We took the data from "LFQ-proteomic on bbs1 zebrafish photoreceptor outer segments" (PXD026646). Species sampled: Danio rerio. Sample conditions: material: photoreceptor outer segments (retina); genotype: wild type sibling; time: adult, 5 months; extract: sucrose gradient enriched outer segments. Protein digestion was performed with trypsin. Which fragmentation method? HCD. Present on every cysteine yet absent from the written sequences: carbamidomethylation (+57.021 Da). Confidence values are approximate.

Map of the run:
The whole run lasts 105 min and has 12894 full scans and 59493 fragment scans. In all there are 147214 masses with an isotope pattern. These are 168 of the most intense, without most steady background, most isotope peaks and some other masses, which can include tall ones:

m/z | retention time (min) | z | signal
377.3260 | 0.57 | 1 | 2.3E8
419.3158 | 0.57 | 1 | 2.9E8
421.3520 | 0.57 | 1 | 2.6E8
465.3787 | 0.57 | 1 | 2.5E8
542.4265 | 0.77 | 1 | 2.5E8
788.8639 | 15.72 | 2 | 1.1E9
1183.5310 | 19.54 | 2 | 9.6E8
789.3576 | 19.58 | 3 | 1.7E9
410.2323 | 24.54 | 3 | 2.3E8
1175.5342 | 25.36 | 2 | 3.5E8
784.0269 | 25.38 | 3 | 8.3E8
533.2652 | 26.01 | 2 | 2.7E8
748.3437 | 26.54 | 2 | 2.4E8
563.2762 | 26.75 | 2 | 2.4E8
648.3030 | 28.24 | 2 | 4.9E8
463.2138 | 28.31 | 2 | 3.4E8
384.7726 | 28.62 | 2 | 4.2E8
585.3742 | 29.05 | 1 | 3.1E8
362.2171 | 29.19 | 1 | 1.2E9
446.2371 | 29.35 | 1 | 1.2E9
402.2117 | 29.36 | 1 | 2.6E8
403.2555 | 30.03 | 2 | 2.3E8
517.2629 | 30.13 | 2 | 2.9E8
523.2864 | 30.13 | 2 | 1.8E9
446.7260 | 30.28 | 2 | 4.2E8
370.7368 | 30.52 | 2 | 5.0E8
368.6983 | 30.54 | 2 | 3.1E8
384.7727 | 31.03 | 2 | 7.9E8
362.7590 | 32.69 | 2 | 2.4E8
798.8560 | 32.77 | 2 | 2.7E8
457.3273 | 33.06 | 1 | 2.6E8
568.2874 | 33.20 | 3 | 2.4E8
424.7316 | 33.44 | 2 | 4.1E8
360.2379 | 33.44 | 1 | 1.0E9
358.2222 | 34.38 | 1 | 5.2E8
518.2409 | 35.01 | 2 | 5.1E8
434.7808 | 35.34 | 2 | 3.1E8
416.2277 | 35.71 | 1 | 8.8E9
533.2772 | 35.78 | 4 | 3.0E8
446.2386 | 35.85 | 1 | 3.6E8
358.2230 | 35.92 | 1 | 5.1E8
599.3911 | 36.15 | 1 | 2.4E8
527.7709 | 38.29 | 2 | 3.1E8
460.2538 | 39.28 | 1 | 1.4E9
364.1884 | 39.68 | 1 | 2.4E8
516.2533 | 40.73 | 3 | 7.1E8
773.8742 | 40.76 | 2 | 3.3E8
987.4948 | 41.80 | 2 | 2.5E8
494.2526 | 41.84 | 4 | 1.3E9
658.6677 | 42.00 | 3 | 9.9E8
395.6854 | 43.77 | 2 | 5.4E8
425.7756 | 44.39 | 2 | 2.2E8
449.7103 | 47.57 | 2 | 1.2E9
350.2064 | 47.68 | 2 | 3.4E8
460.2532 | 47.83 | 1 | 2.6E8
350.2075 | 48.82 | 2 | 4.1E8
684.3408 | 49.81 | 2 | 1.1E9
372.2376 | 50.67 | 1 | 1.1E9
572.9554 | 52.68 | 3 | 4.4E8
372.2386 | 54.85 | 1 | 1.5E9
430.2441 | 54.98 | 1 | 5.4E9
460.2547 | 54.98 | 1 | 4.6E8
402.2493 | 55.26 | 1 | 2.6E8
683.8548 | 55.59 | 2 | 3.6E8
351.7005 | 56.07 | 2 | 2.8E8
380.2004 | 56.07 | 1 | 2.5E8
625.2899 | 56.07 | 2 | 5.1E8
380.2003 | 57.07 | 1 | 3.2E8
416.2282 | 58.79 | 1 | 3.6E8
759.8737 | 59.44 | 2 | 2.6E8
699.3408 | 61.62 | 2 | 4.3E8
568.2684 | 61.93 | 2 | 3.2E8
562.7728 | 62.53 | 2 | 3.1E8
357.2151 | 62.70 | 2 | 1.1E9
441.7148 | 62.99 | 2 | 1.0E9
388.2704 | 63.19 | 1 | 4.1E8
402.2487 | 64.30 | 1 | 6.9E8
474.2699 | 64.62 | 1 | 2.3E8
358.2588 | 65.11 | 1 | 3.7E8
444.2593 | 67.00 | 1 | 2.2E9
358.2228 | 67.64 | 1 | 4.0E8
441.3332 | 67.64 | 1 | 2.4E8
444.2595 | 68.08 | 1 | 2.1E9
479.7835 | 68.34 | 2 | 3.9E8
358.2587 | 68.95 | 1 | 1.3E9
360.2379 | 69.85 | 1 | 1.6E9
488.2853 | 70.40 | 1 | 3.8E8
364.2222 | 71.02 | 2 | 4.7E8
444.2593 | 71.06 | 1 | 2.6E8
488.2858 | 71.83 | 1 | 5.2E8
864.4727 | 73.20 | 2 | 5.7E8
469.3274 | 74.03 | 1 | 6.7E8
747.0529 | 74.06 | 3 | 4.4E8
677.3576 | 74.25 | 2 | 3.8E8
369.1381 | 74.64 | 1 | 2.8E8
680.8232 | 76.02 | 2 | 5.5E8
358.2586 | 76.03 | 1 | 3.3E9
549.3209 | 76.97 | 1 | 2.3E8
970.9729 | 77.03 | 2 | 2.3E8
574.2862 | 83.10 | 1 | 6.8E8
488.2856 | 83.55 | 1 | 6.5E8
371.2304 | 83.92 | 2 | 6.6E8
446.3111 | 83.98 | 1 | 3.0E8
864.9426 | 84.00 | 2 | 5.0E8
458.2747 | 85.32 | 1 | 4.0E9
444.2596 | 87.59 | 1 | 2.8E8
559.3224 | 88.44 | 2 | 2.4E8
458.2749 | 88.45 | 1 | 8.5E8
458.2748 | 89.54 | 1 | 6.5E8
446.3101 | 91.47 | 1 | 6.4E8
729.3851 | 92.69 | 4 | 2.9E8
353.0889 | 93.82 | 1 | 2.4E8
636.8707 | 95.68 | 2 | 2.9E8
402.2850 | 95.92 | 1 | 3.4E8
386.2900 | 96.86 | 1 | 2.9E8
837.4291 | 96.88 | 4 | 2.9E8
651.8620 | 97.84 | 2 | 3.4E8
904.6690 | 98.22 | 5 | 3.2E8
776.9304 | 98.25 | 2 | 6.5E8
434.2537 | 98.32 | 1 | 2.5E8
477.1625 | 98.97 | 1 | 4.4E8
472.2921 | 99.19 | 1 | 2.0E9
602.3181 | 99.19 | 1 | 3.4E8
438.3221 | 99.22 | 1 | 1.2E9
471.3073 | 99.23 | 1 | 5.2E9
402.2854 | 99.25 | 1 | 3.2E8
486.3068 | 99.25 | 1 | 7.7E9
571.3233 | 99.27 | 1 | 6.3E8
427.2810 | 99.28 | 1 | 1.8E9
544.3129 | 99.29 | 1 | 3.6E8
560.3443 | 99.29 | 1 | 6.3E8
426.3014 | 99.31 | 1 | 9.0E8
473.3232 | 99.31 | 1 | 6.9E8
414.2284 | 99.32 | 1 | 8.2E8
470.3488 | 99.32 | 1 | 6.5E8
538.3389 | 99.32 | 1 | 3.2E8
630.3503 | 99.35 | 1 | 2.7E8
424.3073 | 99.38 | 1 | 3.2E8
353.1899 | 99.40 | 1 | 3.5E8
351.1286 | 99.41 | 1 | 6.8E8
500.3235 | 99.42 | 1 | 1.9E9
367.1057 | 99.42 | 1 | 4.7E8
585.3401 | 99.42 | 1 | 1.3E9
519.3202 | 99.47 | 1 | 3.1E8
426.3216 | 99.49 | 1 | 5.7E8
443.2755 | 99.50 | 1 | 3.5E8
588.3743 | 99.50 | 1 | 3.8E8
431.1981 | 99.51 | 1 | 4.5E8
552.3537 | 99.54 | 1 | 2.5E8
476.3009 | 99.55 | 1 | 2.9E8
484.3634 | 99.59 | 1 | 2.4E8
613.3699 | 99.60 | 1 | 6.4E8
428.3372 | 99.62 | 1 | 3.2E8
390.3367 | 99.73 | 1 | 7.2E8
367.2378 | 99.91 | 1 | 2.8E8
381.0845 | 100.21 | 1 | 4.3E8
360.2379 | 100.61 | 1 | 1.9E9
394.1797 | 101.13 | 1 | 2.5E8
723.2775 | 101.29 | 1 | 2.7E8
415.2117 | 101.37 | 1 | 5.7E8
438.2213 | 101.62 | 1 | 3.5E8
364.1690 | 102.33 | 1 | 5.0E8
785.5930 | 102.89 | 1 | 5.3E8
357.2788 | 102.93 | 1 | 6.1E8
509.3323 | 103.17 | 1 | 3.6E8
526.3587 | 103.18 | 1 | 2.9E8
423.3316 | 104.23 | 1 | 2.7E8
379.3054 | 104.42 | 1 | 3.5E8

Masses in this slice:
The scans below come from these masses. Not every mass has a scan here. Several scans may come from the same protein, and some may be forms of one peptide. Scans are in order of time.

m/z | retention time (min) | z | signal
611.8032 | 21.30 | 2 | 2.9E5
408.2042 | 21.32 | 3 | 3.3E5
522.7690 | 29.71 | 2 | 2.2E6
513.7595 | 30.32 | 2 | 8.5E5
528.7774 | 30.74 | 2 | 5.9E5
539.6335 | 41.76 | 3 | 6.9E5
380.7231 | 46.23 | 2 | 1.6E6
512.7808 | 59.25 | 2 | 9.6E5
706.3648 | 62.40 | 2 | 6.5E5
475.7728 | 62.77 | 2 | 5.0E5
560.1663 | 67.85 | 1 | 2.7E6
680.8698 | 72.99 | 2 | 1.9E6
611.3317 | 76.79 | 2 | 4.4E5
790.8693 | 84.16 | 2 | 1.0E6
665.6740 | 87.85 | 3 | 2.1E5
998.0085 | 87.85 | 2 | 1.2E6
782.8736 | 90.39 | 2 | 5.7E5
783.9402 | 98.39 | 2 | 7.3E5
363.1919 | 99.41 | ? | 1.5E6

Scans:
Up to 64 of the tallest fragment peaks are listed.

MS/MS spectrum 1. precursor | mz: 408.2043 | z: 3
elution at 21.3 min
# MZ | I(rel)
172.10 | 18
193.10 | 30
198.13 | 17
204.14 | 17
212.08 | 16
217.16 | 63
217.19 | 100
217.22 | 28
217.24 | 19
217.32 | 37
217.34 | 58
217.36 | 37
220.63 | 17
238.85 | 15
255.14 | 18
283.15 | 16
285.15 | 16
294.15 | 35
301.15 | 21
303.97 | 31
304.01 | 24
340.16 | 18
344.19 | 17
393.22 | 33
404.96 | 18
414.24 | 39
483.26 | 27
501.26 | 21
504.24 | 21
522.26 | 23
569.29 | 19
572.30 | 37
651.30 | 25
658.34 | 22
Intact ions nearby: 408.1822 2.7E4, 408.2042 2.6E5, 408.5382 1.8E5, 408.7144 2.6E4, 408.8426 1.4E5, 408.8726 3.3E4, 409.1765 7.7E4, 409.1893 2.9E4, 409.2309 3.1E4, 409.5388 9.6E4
Candidates:
1. KGDLSAEEVM[+15.9949]K: 99%
Protein: Uncharacterized protein KIAA1143 homolog (wu:fa20b03, F1Q4N6)
Explained peaks: 294.15 [y2]; 301.15 [b3]; 393.22 [y3]; 414.24 [b4]; 483.26 [b5-H2O]; 501.26 [b5]; 504.24 [y4-H2O]; 522.26 [y4]; 572.30 [b6]; 651.30 [y5]; 658.34 [y6-CH4SO]

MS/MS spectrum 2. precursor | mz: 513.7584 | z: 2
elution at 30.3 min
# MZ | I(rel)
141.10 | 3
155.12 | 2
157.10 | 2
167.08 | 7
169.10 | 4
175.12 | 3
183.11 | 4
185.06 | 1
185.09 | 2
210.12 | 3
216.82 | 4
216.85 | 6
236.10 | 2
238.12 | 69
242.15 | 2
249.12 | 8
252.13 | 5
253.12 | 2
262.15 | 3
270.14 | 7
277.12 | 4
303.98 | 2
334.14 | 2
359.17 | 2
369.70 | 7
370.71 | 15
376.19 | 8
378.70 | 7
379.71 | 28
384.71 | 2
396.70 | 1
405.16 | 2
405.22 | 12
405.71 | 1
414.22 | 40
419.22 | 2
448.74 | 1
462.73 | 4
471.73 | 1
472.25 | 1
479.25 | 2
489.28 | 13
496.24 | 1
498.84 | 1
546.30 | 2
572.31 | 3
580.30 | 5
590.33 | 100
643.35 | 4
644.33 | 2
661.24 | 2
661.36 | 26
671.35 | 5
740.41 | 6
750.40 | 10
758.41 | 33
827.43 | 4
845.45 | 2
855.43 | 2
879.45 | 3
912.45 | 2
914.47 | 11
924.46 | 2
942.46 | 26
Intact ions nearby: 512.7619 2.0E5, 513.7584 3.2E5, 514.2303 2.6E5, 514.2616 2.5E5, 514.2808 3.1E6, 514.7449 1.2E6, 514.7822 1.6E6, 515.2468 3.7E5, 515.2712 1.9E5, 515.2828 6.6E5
Candidates:
1. FEGITASSSK: 90%
Protein: Uncharacterized protein KIAA1143 homolog (wu:fa20b03, F1Q4N6)
Explained peaks: 249.12 [a2]; 277.12 [b2]; 334.14 [b3]; 479.25 [y5]; 580.30 [y6]; 750.40 [y8]; 879.45 [y9]

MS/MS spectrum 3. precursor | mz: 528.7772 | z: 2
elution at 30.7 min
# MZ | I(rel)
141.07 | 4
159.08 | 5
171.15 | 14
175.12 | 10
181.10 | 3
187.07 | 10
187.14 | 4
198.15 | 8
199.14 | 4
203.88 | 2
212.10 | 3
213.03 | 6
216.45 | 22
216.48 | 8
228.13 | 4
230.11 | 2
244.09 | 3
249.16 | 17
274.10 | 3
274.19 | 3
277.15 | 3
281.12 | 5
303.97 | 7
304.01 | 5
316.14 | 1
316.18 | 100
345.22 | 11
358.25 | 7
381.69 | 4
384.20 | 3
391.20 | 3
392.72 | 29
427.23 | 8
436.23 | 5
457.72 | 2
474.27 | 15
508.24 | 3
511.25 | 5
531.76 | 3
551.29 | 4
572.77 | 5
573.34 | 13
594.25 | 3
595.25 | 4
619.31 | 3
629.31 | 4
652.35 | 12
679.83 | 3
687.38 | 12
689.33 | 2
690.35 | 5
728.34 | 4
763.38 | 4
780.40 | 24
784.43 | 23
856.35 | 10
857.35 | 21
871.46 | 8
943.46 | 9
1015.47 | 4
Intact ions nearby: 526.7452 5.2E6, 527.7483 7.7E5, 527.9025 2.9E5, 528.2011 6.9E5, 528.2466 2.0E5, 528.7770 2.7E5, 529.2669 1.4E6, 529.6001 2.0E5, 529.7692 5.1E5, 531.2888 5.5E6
Candidates:
1. IYQTNYVR: 99%
Protein: LHFPL tetraspan subfamily member 3 protein (lhfpl3, Q6DHB5)
Explained peaks: 175.12 [y1]; 249.16 [a2]; 274.19 [y2]; 277.15 [b2]; 381.69 [y6-H2O(2+)]; 551.29 [y4]; 763.38 [y6-NH3]; 780.40 [y6]; 943.46 [y7]

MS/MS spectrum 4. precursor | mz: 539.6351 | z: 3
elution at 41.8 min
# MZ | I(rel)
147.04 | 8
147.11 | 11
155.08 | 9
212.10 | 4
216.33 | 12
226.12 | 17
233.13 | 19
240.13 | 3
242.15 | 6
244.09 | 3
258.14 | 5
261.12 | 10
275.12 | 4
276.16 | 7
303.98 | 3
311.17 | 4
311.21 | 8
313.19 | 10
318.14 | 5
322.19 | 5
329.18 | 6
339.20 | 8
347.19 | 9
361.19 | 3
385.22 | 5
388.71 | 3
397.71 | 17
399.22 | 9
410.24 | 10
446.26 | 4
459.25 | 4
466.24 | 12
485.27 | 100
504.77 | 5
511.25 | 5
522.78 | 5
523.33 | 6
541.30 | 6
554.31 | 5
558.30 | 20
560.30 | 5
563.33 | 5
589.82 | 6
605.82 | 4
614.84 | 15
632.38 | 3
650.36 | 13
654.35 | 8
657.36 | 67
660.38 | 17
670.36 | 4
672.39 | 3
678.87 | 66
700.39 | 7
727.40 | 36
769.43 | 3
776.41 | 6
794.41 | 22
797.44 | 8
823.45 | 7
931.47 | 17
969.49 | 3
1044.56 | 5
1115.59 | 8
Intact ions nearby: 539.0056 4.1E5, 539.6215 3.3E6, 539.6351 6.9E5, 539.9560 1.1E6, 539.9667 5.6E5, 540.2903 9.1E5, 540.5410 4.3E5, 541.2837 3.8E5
Candidates: no reliable match

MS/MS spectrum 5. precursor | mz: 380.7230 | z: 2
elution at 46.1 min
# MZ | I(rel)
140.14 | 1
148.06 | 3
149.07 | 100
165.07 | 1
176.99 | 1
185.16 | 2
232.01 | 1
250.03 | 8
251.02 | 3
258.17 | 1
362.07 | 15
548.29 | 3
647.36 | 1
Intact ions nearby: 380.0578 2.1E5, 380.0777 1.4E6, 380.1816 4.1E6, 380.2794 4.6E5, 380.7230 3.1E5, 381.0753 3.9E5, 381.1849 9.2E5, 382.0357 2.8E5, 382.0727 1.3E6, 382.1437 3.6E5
Candidates:
1. LVCAGLK: 75%
2. none of these: 25%
Protein: Uncharacterized protein isoform X1 (LOC110439318, A0AC58J3Y8), if the peptide is right
Explained peaks: 185.16 [a2]; 548.29 [y5]; 647.36 [y6]

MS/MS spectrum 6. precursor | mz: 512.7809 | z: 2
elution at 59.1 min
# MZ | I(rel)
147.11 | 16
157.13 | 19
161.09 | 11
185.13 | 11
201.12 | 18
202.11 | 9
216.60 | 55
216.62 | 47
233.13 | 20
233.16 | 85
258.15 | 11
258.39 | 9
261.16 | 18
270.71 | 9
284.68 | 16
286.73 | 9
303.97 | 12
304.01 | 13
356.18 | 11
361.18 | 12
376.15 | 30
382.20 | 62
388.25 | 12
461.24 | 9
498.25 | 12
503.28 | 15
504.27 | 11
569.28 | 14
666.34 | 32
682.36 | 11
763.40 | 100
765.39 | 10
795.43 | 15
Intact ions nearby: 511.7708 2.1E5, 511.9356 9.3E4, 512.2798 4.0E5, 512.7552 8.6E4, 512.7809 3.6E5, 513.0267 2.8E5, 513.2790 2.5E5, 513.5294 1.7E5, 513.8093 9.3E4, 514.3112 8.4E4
Candidates:
1. FLPYDIQK isolated at M+1: 99%
Protein: YjeF N-terminal domain-containing 3 (yjefn3, Q1LVI2)
Explained peaks: 147.11 [y1]; 233.16 [a2]; 258.15 [y2-NH3]; 261.16 [b2]; 376.15 [int PYD]; 382.20 [y6(2+)]; 388.25 [y3]; 503.28 [y4]; 666.34 [y5]; 763.40 [y6]

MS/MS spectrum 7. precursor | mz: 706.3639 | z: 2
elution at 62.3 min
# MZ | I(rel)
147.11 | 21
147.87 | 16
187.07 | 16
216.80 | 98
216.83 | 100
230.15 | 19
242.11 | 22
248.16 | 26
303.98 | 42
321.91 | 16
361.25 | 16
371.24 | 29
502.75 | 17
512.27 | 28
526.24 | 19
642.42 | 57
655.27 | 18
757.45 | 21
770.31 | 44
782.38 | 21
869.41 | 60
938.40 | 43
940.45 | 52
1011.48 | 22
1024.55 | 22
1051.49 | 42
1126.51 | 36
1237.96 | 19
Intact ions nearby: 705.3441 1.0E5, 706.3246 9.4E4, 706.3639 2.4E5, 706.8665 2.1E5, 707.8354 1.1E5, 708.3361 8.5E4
Candidates:
1. [+42.0106]-AQFHEDPALLTK: 99%
Protein: Thymopoietin b (tmpob, Q503J3)
Explained peaks: 147.11 [y1]; 230.15 [y2-H2O]; 242.11 [b2]; 248.16 [y2]; 361.25 [y3]; 512.27 [y9(2+)]; 526.24 [b4]; 642.42 [y6]; 655.27 [b5]; 757.45 [y7]; 770.31 [b6]; 938.40 [b8]; 1051.49 [b9]

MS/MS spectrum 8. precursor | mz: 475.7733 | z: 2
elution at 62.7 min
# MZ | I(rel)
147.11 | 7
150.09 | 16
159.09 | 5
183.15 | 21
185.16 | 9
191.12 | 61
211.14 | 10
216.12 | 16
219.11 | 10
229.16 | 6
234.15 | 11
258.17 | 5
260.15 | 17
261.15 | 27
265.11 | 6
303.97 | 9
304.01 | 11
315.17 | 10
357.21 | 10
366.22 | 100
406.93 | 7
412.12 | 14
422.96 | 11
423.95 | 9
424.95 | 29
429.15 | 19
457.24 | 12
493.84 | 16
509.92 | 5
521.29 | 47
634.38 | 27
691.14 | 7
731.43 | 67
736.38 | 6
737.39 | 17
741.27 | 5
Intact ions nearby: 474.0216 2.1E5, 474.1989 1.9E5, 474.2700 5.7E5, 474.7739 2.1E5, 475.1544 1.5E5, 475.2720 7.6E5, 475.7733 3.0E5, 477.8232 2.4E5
Candidates:
1. AFPLSSLSK isolated at M+1: 99%
Protein: YjeF N-terminal domain-containing 3 (yjefn3, Q1LVI2)
Explained peaks: 147.11 [y1]; 183.15 [int PL-CO]; 191.12 [a2]; 211.14 [int PL]; 219.11 [b2]; 234.15 [y2]; 261.15 [y5(2+)]; 357.21 [y7-H2O(2+)]; 366.22 [y7(2+)]; 521.29 [y5]; 634.38 [y6]; 731.43 [y7]

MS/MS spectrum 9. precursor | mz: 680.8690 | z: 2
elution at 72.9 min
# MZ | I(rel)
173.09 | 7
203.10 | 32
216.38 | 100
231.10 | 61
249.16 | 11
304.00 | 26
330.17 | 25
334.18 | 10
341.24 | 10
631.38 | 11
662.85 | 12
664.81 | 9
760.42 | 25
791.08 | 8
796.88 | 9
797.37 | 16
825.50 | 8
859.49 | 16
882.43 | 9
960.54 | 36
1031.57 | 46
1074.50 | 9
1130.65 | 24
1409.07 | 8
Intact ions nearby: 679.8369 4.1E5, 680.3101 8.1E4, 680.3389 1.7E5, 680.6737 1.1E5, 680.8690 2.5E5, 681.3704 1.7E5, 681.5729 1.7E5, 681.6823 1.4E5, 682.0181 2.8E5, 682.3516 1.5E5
Candidates:
1. TEVATVETELLR: 99%
Protein: YjeF N-terminal domain-containing 3 (yjefn3, Q1LVI2)
Explained peaks: 173.09 [int AT]; 203.10 [a2]; 231.10 [b2]; 330.17 [b3]; 631.38 [y5]; 760.42 [y6]; 859.49 [y7]; 960.54 [y8]; 1031.57 [y9]; 1130.65 [y10]

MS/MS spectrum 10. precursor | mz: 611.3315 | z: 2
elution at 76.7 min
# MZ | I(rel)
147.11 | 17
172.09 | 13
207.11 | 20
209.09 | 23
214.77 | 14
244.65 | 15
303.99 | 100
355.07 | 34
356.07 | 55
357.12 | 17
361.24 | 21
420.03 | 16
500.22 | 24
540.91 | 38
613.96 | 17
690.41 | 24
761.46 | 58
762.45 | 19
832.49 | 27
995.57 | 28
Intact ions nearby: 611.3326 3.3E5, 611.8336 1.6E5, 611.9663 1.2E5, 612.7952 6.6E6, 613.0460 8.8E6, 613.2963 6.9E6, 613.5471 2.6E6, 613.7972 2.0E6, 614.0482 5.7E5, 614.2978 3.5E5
Candidates:
1. EPYAGMLVTLK: 99%
Protein: YjeF N-terminal domain-containing 3 (yjefn3, Q1LVI2)
Explained peaks: 147.11 [y1]; 209.09 [b2-H2O]; 361.24 [y3]; 500.22 [b5-H2O]; 761.46 [y7]; 832.49 [y8]; 995.57 [y9]

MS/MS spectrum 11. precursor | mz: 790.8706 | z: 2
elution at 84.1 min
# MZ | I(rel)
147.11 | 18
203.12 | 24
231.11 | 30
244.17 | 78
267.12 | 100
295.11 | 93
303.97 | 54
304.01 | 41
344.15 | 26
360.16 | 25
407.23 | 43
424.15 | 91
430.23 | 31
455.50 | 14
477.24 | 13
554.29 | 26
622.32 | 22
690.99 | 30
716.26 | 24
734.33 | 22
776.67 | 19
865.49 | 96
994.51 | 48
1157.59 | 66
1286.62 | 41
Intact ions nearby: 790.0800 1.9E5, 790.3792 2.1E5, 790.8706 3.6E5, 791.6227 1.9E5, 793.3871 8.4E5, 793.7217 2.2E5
Candidates:
1. M[+15.9949]FEYEPTIFYPK: 99%
Protein: YjeF N-terminal domain-containing 3 (yjefn3, Q1LVI2)
Explained peaks: 147.11 [y1]; 231.11 [b2-CH4SO]; 244.17 [y2]; 267.12 [a2]; 295.11 [b2]; 360.16 [b3-CH4SO]; 407.23 [y3]; 424.15 [b3]; 554.29 [y4]; 622.32 [int PTIFY]; 716.26 [b5]; 865.49 [y7]; 994.51 [y8]; 1157.59 [y9]; 1286.62 [y10]

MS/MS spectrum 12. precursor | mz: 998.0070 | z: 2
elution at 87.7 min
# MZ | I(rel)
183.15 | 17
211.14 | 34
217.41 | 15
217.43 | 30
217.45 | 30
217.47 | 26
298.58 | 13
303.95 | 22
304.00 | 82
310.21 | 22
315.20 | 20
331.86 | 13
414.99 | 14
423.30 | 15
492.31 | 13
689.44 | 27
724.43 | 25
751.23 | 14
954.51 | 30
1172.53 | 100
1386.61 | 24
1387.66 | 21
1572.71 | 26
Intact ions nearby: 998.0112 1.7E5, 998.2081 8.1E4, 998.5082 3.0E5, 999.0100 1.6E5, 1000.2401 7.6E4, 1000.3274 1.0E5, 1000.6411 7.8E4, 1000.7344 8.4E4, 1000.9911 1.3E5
Candidates:
1. IPIVSVDVPSGWDADEPAK: 90%
Protein: YjeF N-terminal domain-containing 3 (yjefn3, Q1LVI2)
Explained peaks: 183.15 [a2]; 211.14 [b2]; 310.21 [int PIV]; 315.20 [y3]; 423.30 [b4]; 492.31 [b5-H2O]; 724.43 [b7]; 1172.53 [y11]; 1386.61 [y13]; 1572.71 [y15]

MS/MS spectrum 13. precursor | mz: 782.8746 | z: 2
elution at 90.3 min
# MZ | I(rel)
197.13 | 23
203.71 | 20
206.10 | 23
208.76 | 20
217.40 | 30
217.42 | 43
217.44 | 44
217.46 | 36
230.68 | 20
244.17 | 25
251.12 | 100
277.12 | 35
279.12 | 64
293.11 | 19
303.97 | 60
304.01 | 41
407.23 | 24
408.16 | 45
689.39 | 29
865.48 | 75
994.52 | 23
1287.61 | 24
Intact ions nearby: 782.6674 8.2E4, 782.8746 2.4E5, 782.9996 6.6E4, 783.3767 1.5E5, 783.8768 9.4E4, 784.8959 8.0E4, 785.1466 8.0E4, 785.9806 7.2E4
Compared with scan 11, this peptide measures about 15.99 Da lighter. Shared peaks include that scan's y2, y3, y7 and y8. Moved by the same mass: that scan's b2 to 279.12, b3 to 408.16.
Candidates:
1. MFEYEPTIFYPK: 99%
Protein: YjeF N-terminal domain-containing 3 (yjefn3, Q1LVI2)
Explained peaks: 244.17 [y2]; 251.12 [a2]; 277.12 [int FE]; 279.12 [b2]; 293.11 [int EY]; 407.23 [y3]; 408.16 [b3]; 865.48 [y7]; 994.52 [y8]

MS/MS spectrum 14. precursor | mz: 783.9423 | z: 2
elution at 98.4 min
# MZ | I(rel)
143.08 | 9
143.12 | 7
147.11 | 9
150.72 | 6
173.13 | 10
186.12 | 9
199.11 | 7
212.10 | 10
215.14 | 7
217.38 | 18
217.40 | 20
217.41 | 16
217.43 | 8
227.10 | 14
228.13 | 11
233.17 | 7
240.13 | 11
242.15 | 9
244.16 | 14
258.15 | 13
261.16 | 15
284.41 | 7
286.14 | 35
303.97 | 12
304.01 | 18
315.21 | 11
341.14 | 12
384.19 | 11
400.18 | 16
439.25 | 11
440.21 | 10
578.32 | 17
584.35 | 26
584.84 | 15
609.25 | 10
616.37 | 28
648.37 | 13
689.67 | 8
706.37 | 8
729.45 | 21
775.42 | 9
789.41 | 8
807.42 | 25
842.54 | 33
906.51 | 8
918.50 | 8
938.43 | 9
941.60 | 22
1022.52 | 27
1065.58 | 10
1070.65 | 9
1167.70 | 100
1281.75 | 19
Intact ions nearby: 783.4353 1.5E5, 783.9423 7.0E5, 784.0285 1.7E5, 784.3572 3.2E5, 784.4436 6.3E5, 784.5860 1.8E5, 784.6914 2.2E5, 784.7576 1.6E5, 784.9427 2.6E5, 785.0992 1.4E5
Candidates:
1. DGINPEVLISLTAPK: 99%
Protein: YjeF N-terminal domain-containing 3 (yjefn3, Q1LVI2)
Explained peaks: 147.11 [y1]; 199.11 [int PE-CO]; 212.10 [int NP]; 215.14 [int LT]; 227.10 [int PE]; 228.13 [int IN]; 244.16 [y2]; 258.15 [a3]; 286.14 [b3]; 315.21 [y3]; 341.14 [int NPE]; 400.18 [b4]; 439.25 [int PEVL]; 440.21 [int NPEV]; 584.35 [y11(2+)]; 609.25 [b6-NH3]; 616.37 [y6]; 729.45 [y7]; 775.42 [prec-NH3(2+)]; 842.54 [y8]; 941.60 [y9]; 1070.65 [y10]; 1167.70 [y11]; 1281.75 [y12]

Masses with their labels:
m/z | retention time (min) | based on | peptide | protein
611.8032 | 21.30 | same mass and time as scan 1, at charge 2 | KGDLSAEEVM[+15.9949]K | wu:fa20b03
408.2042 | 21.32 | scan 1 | KGDLSAEEVM[+15.9949]K | wu:fa20b03
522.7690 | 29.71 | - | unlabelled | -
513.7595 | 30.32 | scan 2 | FEGITASSSK | wu:fa20b03
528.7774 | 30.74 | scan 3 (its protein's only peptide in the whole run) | IYQTNYVR | lhfpl3 (rests on one peptide)
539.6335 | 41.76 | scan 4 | unlabelled | -
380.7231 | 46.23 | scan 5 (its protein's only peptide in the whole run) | LVCAGLK (uncertain) | Uncharacterized protein isoform X1 (A0AC58J3Y8), if the peptide is right (rests on one peptide)
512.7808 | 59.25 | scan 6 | FLPYDIQK isolated at M+1 | yjefn3
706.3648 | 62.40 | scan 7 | [+42.0106]-AQFHEDPALLTK | tmpob
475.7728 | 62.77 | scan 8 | AFPLSSLSK isolated at M+1 | yjefn3
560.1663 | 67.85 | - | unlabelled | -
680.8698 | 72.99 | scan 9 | TEVATVETELLR | yjefn3
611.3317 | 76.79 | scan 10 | EPYAGMLVTLK | yjefn3
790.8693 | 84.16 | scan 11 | M[+15.9949]FEYEPTIFYPK | yjefn3
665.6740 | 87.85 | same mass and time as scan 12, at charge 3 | IPIVSVDVPSGWDADEPAK | yjefn3
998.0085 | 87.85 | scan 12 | IPIVSVDVPSGWDADEPAK | yjefn3
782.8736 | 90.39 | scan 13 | MFEYEPTIFYPK | yjefn3
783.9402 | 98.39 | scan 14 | DGINPEVLISLTAPK | yjefn3
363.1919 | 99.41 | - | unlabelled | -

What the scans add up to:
- Scans 1 and 2: 2 peptides of Uncharacterized protein KIAA1143 homolog (wu:fa20b03, F1Q4N6). These scans cover residues 64-74 and 107-116 of its 151 residues.
- Scans 6, 8, 9, 10, 11, 12, 13 and 14: 7 peptides of YjeF N-terminal domain-containing 3 (yjefn3, Q1LVI2). These scans cover residues 22-33, 57-65, 92-103, 158-168, 172-205 and 221-228 of its 246 residues.